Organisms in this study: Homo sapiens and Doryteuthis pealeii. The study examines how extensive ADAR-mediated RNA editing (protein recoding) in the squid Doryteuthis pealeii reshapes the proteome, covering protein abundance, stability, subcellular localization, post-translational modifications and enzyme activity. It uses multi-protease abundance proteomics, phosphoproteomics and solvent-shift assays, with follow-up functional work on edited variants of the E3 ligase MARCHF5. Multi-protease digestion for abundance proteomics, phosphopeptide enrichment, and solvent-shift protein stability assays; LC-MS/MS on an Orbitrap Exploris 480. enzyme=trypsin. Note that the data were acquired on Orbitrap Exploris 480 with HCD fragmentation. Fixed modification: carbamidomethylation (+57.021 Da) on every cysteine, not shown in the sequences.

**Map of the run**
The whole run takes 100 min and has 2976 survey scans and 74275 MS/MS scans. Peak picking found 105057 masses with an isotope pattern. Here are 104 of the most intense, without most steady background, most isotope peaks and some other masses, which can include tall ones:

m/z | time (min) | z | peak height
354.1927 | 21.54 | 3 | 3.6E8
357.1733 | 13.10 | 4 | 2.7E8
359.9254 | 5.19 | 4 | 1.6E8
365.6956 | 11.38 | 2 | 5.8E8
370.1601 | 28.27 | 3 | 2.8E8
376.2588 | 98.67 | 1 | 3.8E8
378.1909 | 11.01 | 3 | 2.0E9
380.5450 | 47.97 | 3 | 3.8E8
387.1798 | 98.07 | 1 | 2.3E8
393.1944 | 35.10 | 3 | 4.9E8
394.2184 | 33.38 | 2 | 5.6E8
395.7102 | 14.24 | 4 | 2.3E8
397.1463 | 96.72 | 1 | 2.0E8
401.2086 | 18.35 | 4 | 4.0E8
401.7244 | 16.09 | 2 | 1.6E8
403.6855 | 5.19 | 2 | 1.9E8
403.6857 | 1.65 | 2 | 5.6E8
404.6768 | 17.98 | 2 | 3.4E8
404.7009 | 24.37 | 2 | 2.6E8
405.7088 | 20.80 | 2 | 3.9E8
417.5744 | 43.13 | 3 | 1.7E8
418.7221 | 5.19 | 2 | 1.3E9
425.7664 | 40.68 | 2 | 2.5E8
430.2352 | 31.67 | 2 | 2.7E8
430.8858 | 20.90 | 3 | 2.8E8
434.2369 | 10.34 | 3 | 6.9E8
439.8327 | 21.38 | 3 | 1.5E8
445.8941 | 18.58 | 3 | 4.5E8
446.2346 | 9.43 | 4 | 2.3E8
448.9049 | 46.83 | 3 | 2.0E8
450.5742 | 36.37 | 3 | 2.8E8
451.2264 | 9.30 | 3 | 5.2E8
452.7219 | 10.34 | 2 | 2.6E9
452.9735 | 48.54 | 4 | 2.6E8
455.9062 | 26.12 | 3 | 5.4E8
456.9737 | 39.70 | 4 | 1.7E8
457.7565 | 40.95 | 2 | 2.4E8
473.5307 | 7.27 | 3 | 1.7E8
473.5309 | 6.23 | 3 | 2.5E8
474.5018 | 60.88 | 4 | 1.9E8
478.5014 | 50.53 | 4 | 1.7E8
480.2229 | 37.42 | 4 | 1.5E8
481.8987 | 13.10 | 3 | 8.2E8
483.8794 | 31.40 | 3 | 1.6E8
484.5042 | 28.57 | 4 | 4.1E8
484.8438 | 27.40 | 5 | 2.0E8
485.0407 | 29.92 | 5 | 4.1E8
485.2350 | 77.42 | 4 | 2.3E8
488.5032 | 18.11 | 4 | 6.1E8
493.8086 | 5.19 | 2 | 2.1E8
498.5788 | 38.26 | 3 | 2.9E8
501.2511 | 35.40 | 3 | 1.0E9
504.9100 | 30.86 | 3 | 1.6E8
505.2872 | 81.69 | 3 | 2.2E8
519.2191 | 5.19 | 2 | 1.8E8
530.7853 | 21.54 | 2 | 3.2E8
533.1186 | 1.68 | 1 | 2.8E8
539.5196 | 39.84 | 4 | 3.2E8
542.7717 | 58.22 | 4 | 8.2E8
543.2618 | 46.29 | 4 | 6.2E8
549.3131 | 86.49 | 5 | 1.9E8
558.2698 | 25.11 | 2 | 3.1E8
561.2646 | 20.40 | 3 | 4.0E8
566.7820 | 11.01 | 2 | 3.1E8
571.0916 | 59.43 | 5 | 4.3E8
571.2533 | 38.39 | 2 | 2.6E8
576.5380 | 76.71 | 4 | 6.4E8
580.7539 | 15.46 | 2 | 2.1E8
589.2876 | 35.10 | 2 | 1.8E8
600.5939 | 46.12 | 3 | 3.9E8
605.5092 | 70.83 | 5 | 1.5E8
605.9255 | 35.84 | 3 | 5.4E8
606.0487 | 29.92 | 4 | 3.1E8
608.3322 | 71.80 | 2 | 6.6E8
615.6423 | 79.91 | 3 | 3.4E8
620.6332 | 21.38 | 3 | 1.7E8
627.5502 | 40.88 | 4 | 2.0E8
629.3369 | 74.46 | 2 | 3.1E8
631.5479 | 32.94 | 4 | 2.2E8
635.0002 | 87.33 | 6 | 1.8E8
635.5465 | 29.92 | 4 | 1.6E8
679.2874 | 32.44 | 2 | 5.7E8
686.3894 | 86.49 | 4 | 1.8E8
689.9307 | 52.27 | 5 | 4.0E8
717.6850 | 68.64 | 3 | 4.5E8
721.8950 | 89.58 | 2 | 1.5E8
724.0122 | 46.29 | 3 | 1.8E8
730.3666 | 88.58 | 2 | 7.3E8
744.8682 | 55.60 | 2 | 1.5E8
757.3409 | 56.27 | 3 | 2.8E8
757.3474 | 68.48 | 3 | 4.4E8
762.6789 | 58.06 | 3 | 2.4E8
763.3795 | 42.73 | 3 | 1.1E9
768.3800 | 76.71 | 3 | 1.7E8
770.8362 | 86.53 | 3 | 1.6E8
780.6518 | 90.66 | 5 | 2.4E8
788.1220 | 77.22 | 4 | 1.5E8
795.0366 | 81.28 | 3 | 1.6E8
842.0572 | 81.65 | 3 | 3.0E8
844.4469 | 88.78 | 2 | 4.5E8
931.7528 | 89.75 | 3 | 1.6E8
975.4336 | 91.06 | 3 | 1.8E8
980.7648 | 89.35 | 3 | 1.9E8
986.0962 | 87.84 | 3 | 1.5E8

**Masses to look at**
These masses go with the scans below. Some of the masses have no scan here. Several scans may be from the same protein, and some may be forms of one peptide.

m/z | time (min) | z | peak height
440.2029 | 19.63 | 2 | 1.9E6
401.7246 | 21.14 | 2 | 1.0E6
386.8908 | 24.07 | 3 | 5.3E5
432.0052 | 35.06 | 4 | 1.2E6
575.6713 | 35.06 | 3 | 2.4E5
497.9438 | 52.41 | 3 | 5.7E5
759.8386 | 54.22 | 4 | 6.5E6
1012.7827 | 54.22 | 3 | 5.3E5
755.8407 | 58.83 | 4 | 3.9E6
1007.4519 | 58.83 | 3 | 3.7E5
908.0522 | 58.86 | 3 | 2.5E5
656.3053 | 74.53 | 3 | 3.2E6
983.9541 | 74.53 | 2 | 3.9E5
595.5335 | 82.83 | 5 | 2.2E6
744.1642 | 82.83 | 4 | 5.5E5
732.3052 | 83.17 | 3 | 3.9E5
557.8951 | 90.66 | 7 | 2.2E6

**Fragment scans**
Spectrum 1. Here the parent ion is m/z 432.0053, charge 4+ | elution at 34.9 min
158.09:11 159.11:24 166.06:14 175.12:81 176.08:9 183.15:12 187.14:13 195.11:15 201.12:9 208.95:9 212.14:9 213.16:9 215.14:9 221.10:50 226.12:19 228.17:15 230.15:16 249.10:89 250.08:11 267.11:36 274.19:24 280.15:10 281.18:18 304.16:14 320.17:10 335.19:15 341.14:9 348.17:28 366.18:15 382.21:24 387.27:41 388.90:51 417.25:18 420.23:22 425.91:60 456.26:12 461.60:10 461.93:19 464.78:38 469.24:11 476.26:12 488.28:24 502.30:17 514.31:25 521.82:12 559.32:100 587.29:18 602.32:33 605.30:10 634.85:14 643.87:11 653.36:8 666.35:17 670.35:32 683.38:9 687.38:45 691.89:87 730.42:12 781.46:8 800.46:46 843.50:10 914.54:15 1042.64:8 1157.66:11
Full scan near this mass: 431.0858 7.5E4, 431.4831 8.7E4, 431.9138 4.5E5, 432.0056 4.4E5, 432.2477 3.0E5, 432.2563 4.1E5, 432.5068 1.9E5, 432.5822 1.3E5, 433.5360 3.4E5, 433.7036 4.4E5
Call: LTKPQDKALKNAIER
Assignment confidence: firm, 99%
Peak labels: y12^2 (691.89), y1 (175.12), y5 (602.32), y4 (488.28), y3 (417.25), y8 (914.54), y2 (304.16), y11-NH3^2 (634.85), a2 (187.14), y6 (730.42), y9^2 (521.82), y1-NH3 (158.09), internal KPQD (469.24), y10 (1157.66), y7 (843.50), y12^3 (461.60), b2 (215.14), internal PQD (341.14), internal PQDKAL (653.36), y9 (1042.64)

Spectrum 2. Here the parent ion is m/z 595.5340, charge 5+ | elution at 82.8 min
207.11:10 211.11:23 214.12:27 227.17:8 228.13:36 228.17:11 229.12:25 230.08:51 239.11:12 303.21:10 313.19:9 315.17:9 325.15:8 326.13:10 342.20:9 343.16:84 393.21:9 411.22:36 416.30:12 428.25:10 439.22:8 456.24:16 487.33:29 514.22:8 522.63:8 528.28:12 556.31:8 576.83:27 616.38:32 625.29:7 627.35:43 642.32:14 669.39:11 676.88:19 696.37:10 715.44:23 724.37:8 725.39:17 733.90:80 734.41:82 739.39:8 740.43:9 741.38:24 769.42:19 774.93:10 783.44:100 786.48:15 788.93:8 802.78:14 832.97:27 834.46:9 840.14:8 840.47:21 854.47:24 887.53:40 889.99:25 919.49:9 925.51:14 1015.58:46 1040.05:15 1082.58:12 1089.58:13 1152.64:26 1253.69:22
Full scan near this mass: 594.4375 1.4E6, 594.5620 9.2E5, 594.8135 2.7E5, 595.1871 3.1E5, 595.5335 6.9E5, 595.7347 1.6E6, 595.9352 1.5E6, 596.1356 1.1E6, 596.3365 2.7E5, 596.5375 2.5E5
Call: INDIIVKVNDANVVNVTHQTAVEALKR
Assignment confidence: firm, 99%
Peak labels: y14^2 (783.44), b3 (343.16), y13^2 iso1 (734.41), y13^2 (733.90), internal ND (230.08), y9 (1015.58), y11^2 (627.35), y8 (887.53), b2 (228.13), y5 (616.38), y4 (487.33), y15^2 (832.97), y10^2 (576.83), internal VN (214.12), y10 (1152.64), y16^2 (889.99), internal DI (229.12), y6 (715.44), b2-NH3 (211.11), y11 (1253.69), y23^3 iso1 (840.47), y21^3 (769.42), y12^2 (676.88), y13-NH3^2 (725.39), b4 (456.24), y7 (786.48), y19^2 (1040.05), y17^2 (925.51), y20^2 (1089.58), internal TH (239.11), y3 (416.30), internal VK (228.17), b3-NH3 (326.13), y14-NH3^2 (774.93), a4 (428.25), y2 (303.21), a3 (315.17), internal NVV (313.19), internal DII (342.20), internal II (227.17), b4-NH3 (439.22), y14^3 (522.63), y23^3 (840.14), b3-H2O (325.15)

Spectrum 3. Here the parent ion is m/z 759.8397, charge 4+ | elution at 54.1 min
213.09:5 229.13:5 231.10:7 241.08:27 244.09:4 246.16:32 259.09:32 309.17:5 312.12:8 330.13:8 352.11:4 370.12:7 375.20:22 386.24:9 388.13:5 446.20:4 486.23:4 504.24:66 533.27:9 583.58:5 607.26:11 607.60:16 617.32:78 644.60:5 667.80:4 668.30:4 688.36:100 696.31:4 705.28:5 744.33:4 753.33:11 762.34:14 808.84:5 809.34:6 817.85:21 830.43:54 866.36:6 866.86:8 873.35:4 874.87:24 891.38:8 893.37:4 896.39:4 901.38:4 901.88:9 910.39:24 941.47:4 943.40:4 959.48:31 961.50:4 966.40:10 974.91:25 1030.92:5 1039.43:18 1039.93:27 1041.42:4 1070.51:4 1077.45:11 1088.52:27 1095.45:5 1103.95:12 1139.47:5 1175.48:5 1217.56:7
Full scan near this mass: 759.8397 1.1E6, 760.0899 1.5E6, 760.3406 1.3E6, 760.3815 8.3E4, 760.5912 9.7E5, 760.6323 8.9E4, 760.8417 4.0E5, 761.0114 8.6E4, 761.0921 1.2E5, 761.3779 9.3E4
Call: SVKAM(ox)GGDEGEKEGNENAEEEAAAIEEAR
Assignment confidence: firm, 99%
Peak labels: y6 (688.36), y5 (617.32), y4 (504.24), y8 (830.43), y2 (246.16), internal EE (259.09), y9 (959.48), internal EE-H2O (241.08), b20^2 iso1 (1039.93), y10 (1088.52), b19^2 (974.91), b17^2 (874.87), b18^2 (910.39), y3 (375.20), b16^2 (817.85), b20^2 (1039.43), b18^3 iso1 (607.60), b8 (762.34), b21^2 (1103.95), b15^2 (753.33), b18^3 (607.26), b11 (1077.45), b19-NH3^2 (966.40), b18-NH3^2 (901.88), b4 (386.24), b5 (533.27), internal AEE (330.13), internal AEE-H2O (312.12), b9 (891.38), b17-NH3^2 iso1 (866.86), y11 (1217.56), internal EEE-H2O (370.12), internal EE-CO (231.10), b17-NH3^2 (866.36), b16-NH3^2 (809.34), b17^3 (583.58), b21-NH3^2 (1095.45), b20-NH3^2 (1030.92), internal EEE (388.13), y2-NH3 (229.13), b16-H2O^2 (808.84), b22^2 (1139.47), y5^2 (309.17), b14^2 (696.31), b13^2 iso1 (668.30), y10-H2O (1070.51), b18-H2O^2 (901.38), b13^2 (667.80), y9-H2O (941.47), b8-H2O (744.33), internal NE (244.09), b9^2 (446.20), y4-H2O (486.23)

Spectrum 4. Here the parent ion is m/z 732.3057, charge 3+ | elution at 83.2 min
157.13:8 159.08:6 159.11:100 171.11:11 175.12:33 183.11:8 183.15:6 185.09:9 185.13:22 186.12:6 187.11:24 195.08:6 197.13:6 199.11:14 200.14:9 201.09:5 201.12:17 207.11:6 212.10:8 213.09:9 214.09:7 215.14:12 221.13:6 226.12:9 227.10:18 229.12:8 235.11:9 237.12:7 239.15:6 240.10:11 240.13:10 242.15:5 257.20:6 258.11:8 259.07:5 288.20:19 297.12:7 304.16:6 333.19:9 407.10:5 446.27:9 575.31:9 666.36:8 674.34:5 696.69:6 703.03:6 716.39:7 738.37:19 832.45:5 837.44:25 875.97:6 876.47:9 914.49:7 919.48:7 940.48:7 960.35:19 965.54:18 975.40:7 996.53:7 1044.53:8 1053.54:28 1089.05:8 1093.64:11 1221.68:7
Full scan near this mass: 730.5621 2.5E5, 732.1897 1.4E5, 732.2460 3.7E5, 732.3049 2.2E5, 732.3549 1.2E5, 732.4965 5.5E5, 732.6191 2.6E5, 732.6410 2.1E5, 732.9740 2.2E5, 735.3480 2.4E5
Call: unknown

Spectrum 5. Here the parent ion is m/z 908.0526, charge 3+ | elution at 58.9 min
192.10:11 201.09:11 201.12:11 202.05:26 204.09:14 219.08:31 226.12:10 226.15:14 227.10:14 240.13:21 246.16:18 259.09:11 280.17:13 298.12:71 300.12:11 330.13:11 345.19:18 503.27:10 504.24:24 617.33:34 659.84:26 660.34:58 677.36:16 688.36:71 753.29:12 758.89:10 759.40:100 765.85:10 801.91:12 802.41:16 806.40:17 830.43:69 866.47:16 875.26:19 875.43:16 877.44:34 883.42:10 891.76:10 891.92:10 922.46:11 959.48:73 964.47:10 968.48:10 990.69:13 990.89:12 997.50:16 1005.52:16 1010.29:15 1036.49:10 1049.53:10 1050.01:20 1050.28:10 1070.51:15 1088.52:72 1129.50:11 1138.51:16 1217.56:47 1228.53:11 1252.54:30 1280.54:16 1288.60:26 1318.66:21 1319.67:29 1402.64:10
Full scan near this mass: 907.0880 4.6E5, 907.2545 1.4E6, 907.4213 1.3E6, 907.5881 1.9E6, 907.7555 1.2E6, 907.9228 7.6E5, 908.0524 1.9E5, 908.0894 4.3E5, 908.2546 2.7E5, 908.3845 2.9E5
Compared with scan 3, the neutral mass is about 314.19 Da lighter. The peaks in common include scan 3's y2, y4, y5, y6, y8, y9, y10 and y11. Shifted by that mass, divided by the ion's charge: that scan's b5 to 219.08 (b2 here), b18^2 to 753.29 (b15^2 here).
Call: AM(ox)GGDEGEKEGNENAEEEAAAIEEAR
Assignment confidence: good, 90%
Peak labels: y7 (759.40), y9 (959.48), y10 (1088.52), y6 (688.36), y8 (830.43), y11 (1217.56), y5 (617.33), b2 (219.08), y24^2 (1252.54), y12 (1288.60), y4 (504.24), y2 (246.16), y10-H2O (1070.51), b15^2 (753.29), internal EE (259.09), internal AE (201.09), internal AEE (330.13), y13 (1402.64)

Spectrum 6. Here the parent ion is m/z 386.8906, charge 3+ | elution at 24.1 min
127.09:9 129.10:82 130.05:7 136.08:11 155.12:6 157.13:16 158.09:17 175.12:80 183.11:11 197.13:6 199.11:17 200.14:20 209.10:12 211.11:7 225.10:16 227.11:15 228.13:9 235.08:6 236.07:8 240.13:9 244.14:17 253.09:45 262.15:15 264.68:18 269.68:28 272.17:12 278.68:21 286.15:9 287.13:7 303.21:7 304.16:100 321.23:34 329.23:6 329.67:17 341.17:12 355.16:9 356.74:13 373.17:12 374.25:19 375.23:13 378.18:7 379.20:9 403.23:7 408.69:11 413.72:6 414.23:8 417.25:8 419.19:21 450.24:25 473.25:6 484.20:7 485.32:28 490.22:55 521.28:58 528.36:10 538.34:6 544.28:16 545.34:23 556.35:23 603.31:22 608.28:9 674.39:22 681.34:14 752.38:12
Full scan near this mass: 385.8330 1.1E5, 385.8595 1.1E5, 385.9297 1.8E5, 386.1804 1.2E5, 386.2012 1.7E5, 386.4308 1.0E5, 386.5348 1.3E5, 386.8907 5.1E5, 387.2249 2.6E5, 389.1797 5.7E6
Call: SRIKALADER
Assignment confidence: firm, 98%
Peak labels: y2 (304.16), y1 (175.12), y4 (490.22), b5-H2O^2 (269.68), b4 (485.32), b5 (556.35), y5 (603.31), b5^2 (278.68), y3 (419.19), b2 (244.14), y1-NH3 (158.09), b2-NH3 (227.11), a5 (528.36), y2-H2O (286.15), y2-NH3 (287.13), a3 (329.23), b5-H2O (538.34)

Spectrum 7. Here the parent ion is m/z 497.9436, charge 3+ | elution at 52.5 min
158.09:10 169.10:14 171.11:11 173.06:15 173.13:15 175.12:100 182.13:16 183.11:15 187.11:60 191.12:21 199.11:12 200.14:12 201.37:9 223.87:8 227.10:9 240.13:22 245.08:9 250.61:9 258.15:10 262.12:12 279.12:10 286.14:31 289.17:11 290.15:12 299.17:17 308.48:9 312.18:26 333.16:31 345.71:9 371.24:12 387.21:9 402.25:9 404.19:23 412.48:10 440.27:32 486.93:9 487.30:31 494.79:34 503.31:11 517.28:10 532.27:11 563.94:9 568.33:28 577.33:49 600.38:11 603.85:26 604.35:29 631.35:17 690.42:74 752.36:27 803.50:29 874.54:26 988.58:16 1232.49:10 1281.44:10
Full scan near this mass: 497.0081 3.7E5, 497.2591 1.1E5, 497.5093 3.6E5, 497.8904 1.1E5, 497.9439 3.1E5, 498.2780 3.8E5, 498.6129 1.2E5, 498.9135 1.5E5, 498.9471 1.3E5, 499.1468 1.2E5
Call: DGLAFNALIHKHR
Assignment confidence: firm, 99%
Peak labels: y1 (175.12), y5 (690.42), y4 (577.33), y8^2 (494.79), y3 (440.27), b3 (286.14), internal AFN (333.16), y10^2 iso1 (604.35), y6 (803.50), y9^2 (568.33), y10^2 (603.85), y2 (312.18), y7 (874.54), internal AFNA (404.19), internal NAL (299.17), y8 (988.58), b2 (173.06), internal FN (262.12), y4^2 (289.17), internal GL (171.11), a3 (258.15), y1-NH3 (158.09), y5^2 (345.71), y6^2 (402.25)

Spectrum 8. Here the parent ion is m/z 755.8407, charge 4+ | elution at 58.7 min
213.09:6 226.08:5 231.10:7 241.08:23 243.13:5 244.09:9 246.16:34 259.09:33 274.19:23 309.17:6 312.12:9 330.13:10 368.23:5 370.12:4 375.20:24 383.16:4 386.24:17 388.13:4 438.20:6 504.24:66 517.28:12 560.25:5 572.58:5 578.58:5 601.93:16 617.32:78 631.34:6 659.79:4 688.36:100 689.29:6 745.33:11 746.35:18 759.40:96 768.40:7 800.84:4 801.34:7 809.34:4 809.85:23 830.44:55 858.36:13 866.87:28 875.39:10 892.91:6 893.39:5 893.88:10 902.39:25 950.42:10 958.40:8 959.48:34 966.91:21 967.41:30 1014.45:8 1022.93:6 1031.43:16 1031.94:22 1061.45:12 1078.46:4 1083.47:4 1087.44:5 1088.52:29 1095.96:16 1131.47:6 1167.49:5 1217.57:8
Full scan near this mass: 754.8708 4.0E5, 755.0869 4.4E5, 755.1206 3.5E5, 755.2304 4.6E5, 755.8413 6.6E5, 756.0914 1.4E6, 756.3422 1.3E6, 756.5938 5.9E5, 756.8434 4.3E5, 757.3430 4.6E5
Against scan 3, the neutral mass is about 16.00 Da lighter. Recurring here: that scan's y4, y5, y5^2, y6, y8, y9, y10 and y11. Shifted by that mass, divided by the ion's charge: scan 3's b5 to 517.28, b8 to 746.35, b9 to 875.39, b9^2 to 438.20, b11 to 1061.45.
Call: SVKAMGGDEGEKEGNENAEEEAAAIEEAR
Assignment confidence: firm, 99%
Peak labels: y6 (688.36), y7 (759.40), y5 (617.32), y4 (504.24), y8 (830.44), y2 (246.16), y9 (959.48), internal EE (259.09), b19^2 iso1 (967.41), y10 (1088.52), b17^2 (866.87), b18^2 (902.39), y3 (375.20), internal EE-H2O (241.08), b16^2 (809.85), b20^2 iso1 (1031.94), b19^2 (966.91), b8 (746.35), b4 (386.24), b20^2 (1031.43), b18^3 (601.93), b21^2 (1095.96), b9-NH3 (858.36), b5 (517.28), b11 (1061.45), b15^2 (745.33), b9 (875.39), b18-NH3^2 (893.88), internal AEE (330.13), internal AEE-H2O (312.12), internal NE (244.09), y11 (1217.57), b19-NH3^2 (958.40), internal EE-CO (231.10), b16-NH3^2 (801.34), b22^2 (1131.47), b20-NH3^2 (1022.93), b9^2 (438.20), y5^2 (309.17), b18-H2O^2 (893.39), b4-H2O (368.23), internal NE-H2O (226.08), b21-NH3^2 (1087.44), internal IE (243.13), b16-H2O^2 (800.84), internal EEE (388.13), internal EEE-H2O (370.12)

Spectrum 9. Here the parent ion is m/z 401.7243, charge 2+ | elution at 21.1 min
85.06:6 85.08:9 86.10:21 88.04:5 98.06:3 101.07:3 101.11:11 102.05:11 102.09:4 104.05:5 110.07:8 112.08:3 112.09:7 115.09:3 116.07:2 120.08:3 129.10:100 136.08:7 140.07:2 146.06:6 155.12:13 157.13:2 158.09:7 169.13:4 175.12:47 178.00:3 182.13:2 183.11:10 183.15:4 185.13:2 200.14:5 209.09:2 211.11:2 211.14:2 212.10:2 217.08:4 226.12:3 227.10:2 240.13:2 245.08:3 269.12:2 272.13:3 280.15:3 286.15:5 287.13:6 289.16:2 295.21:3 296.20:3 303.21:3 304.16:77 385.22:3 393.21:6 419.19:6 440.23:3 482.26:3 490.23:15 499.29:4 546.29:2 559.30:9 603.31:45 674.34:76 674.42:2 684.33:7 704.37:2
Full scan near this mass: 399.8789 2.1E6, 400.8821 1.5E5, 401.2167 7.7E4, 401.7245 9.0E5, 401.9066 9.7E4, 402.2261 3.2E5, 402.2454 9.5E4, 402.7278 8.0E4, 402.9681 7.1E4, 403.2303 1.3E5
Relative to scan 6, the neutral mass is about 356.22 Da lighter. Shared peaks include scan 6's y1, y2, y3, y4 and y5. Moved by the same mass: that scan's b5 to 200.14 (b2 here).
Call: KALADER
Assignment confidence: firm, 99%
Peak labels: y2 (304.16), y6 (674.34), y1 (175.12), y5 (603.31), imm. L/I (86.10), y4 (490.23), a1 (101.11), imm. E (102.05), b2-NH3 (183.11), imm. R-NH3 (112.09), y1-NH3 (158.09), parent-NH3^2 (393.21), y3 (419.19), y2-NH3 (287.13), y2-H2O (286.15), b2 (200.14), imm. D (88.04), b5 (499.29), internal DE-CO (217.08), b5-NH3 (482.26), b3-NH3 (296.20), b3-H2O (295.21), internal DE (245.08), b2-H2O (182.13), internal AL-CO (157.13), internal AL (185.13)

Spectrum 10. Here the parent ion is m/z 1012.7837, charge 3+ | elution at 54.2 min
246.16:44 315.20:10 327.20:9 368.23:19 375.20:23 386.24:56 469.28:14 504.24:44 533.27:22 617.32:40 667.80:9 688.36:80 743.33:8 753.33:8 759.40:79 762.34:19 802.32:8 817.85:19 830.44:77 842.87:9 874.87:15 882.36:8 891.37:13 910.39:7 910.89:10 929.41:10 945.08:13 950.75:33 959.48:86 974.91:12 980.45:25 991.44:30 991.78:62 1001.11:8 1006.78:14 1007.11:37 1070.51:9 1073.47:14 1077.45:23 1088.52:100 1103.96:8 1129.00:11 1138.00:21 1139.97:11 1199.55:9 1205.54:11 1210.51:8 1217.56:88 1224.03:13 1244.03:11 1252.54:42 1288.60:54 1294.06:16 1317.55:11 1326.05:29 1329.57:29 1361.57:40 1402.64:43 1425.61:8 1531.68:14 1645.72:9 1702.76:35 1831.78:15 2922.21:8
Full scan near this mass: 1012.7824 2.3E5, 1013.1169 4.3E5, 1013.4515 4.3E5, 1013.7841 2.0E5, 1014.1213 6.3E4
The same neutral mass as scan 3, at another charge and at about the same time. Shared peaks include scan 3's y3, y4, y5, y6, y8, y9, y10 and y11.
Call: SVKAM(ox)GGDEGEKEGNENAEEEAAAIEEAR
Assignment confidence: firm, 99%
Peak labels: y10 (1088.52), y11 (1217.56), y9 (959.48), y6 (688.36), y7 (759.40), y8 (830.44), parent-CH4SO^3 iso1 (991.78), b4 (386.24), y12 (1288.60), y4 (504.24), y2 (246.16), y13 (1402.64), y24^2 (1252.54), y5 (617.32), y26^2 (1361.57), parent-NH3^3 (1007.11), y16 (1702.76), y27^3 (950.75), parent-CH4SO^3 (991.44), y25^2 (1326.05), y26-CH4SO^2 (1329.57), y18^2 (980.45), b11 (1077.45), y3 (375.20), b5 (533.27), y21^2 (1138.00), b16^2 (817.85), b8 (762.34), b4-H2O (368.23), y25-CH4SO^2 (1294.06), y17 (1831.78), b17^2 (874.87), y20^2 (1073.47), b5-CH4SO (469.28), y14 (1531.68), parent-H2O^3 (1006.78), y23^2 (1224.03), b19^2 (974.91), b12 (1205.54), b13-NH3 (1317.55), y24-NH3^2 (1244.03), y21-H2O^2 (1129.00), b18^2 iso1 (910.89), b3 (315.20), y16-H2O^2 (842.87), b13^2 (667.80), y10-H2O (1070.51), y11-H2O (1199.55), y15 (1645.72), internal AAAI (327.20), b21^2 (1103.96), y27^2 (1425.61), b24^2 (1210.51), b15^2 (753.33), b18^2 (910.39)

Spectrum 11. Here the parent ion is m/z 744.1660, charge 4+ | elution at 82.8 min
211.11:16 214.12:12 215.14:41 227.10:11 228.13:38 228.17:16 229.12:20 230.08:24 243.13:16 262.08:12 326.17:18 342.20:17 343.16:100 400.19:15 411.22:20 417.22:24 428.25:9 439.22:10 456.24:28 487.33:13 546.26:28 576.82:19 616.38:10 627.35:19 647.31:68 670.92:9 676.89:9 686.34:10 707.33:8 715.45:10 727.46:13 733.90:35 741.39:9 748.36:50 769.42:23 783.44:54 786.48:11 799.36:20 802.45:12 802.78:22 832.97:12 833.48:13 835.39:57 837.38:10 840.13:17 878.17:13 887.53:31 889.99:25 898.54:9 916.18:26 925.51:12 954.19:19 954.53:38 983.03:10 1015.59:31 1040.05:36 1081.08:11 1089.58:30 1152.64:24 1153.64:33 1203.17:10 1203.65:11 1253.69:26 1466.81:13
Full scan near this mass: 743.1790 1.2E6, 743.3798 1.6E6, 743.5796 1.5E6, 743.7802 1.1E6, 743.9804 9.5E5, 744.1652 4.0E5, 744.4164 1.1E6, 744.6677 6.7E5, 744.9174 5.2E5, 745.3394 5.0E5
Same neutral mass as scan 2, in a different charge state and at about the same time. The peaks in common include scan 2's y14^2, y15^2, y16^2, y17^2, y19^2, y20^2, y21^3 and y23^3.
Call: INDIIVKVNDANVVNVTHQTAVEALKR
Assignment confidence: firm, 99%
Peak labels: b3 (343.16), y14^2 (783.44), b2 (228.13), y26^3 iso1 (954.53), y19^2 (1040.05), y13^2 (733.90), y21^2 (1153.64), y8 (887.53), y9 (1015.59), y20^2 (1089.58), b4 (456.24), y11 (1253.69), y25^3 (916.18), y16^2 (889.99), internal ND (230.08), y10 (1152.64), y21^3 (769.42), y22^3 iso1 (802.78), internal DI (229.12), y10^2 (576.82), y11^2 (627.35), y26^3 (954.19), y23^3 (840.13), internal DII (342.20), b2-NH3 (211.11), internal VK (228.17), y13 (1466.81), y4 (487.33), y17^2 (925.51), y15^2 (832.97), internal VN (214.12), y22^3 (802.45), y20-NH3^2 (1081.08), y7 (786.48), b4-NH3 (439.22), y6 (715.45), y22^2 (1203.17), y5 (616.38), y18^2 (983.03), a4 (428.25), y12^2 (676.89)

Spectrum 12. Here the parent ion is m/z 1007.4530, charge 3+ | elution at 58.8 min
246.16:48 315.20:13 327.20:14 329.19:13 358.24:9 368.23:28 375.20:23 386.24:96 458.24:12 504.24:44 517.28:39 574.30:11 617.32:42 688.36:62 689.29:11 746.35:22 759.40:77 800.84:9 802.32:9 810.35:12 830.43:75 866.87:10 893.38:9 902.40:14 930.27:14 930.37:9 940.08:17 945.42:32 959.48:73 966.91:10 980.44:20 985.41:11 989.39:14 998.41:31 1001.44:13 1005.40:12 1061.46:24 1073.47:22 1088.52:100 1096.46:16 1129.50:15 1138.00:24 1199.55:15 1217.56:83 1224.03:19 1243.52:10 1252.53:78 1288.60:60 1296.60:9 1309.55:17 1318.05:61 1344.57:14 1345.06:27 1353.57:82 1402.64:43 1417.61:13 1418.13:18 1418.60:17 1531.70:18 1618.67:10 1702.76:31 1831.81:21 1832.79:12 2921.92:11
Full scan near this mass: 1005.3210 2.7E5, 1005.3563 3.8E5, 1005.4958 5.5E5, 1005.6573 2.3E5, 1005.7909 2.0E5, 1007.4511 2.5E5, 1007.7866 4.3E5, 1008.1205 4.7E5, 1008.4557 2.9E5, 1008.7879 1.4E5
Same neutral mass as scan 8, at another charge and at about the same time. Recurring here: that scan's y4, y5, y6, y7, y8, y9, y10 and y11.
Call: SVKAMGGDEGEKEGNENAEEEAAAIEEAR
Assignment confidence: firm, 99%
Peak labels: y10 (1088.52), b4 (386.24), y11 (1217.56), y26^2 (1353.57), y24^2 (1252.53), y7 (759.40), y8 (830.43), y9 (959.48), y6 (688.36), y25^2 (1318.05), y12 (1288.60), y2 (246.16), y4 (504.24), y13 (1402.64), y5 (617.32), b5 (517.28), y27^3 (945.42), y16 (1702.76), b4-H2O (368.23), y26-NH3^2 (1345.06), y21^2 (1138.00), b11 (1061.46), y3 (375.20), b8 (746.35), y20^2 (1073.47), y17 (1831.81), y18^2 (980.44), y23^2 (1224.03), y14 (1531.70), y25-NH3^2 (1309.55), y11-H2O (1199.55), y21-NH3^2 (1129.50), y26-H2O^2 (1344.57), internal AAAI (327.20), parent-H2O^3 (1001.44), y27^2 (1417.61), b3 (315.20), b6 (574.30), b17^2 (866.87), y24-H2O^2 (1243.52), b19^2 (966.91), a4 (358.24), b16-H2O^2 (800.84), b18-H2O^2 (893.38)

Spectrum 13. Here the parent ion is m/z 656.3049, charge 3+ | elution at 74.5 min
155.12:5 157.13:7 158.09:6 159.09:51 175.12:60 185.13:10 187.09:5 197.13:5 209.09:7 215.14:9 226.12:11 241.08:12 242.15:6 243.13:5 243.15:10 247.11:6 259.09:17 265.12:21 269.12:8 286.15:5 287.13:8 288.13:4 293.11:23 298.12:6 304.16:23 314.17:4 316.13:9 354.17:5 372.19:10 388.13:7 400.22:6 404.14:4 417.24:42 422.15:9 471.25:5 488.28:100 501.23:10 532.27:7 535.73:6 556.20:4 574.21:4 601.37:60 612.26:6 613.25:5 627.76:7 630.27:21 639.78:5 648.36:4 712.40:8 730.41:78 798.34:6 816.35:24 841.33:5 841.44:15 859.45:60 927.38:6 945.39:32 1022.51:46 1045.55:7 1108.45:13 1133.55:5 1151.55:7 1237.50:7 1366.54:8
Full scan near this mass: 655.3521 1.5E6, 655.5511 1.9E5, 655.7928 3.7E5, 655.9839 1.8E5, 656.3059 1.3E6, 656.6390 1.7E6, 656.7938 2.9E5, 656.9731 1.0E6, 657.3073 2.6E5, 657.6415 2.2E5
Call: NKEEEWEYEEIALER
Assignment confidence: firm, 99%
Peak labels: y4 (488.28), y6 (730.41), y7 (859.45), y5 (601.37), y1 (175.12), imm. W (159.09), y8 (1022.51), y3 (417.24), b7 (945.39), b6 (816.35), y2 (304.16), internal EY (293.11), internal EY-CO (265.12), b5 (630.27), internal EE (259.09), y7-H2O (841.44), b8 (1108.45), internal EE-H2O (241.08), b2-NH3 (226.12), b2 (243.15), b3 (372.19), b4 (501.23), internal IA (185.13), internal EYE (422.15), internal EW (316.13), y6-H2O (712.40), b10 (1366.54), y2-NH3 (287.13), internal EEE (388.13), internal IA-CO (157.13), b9 (1237.50), y9 (1151.55), b7-H2O (927.38), internal EW-H2O (298.12), b5-H2O (612.26), b6-H2O (798.34), y3-NH3 (400.22), y1-NH3 (158.09), y2-H2O (286.15), y9-H2O (1133.55), b5-NH3 (613.25), y4-NH3 (471.25), b3-H2O (354.17), internal EIA (314.17), internal EYE-H2O (404.14), internal EW-CO (288.13), internal EEEW (574.21)

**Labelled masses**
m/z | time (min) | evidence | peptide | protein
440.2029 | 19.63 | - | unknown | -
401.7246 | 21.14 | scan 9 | KALADER | SPTB (or a close relative)
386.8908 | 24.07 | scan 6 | SRIKALADER | SPTB (or a close relative)
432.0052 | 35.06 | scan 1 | LTKPQDKALKNAIER | Dlg
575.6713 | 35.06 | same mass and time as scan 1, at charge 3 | LTKPQDKALKNAIER | Dlg
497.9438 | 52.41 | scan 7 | DGLAFNALIHKHR | SPTB
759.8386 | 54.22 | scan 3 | SVKAM(ox)GGDEGEKEGNENAEEEAAAIEEAR | cpx
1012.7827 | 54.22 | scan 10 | SVKAM(ox)GGDEGEKEGNENAEEEAAAIEEAR | cpx
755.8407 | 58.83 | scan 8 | SVKAMGGDEGEKEGNENAEEEAAAIEEAR | cpx
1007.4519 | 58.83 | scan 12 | SVKAMGGDEGEKEGNENAEEEAAAIEEAR | cpx
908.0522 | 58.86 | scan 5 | AM(ox)GGDEGEKEGNENAEEEAAAIEEAR | cpx
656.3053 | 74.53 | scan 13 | NKEEEWEYEEIALER | Dlg
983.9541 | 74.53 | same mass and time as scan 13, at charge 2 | NKEEEWEYEEIALER | Dlg
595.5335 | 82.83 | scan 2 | INDIIVKVNDANVVNVTHQTAVEALKR | Dlg
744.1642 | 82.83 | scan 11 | INDIIVKVNDANVVNVTHQTAVEALKR | Dlg
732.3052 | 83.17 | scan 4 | unknown | -
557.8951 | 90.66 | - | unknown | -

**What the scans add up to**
- Scans 1, 2, 11 and 13: 3 peptides of Discs large (Dlg, A0A8E6P5C4, Doryteuthis pealeii). These scans cover residues 22-36, 184-198 and 241-267 of its 497 residues.
- Scans 3, 5, 8, 10 and 12: 2 peptides of Complexin (cpx, Q95PA1, Doryteuthis pealeii). These scans cover residues 16-44 of its 152 residues.
- Scans 6, 7 and 9: 3 peptides of Spectrin beta chain, erythrocytic (SPTB, P11277, Homo sapiens). These scans cover residues 43-52 and 204-216 of its 2137 residues. 2 of the peptides could also come from a close relative.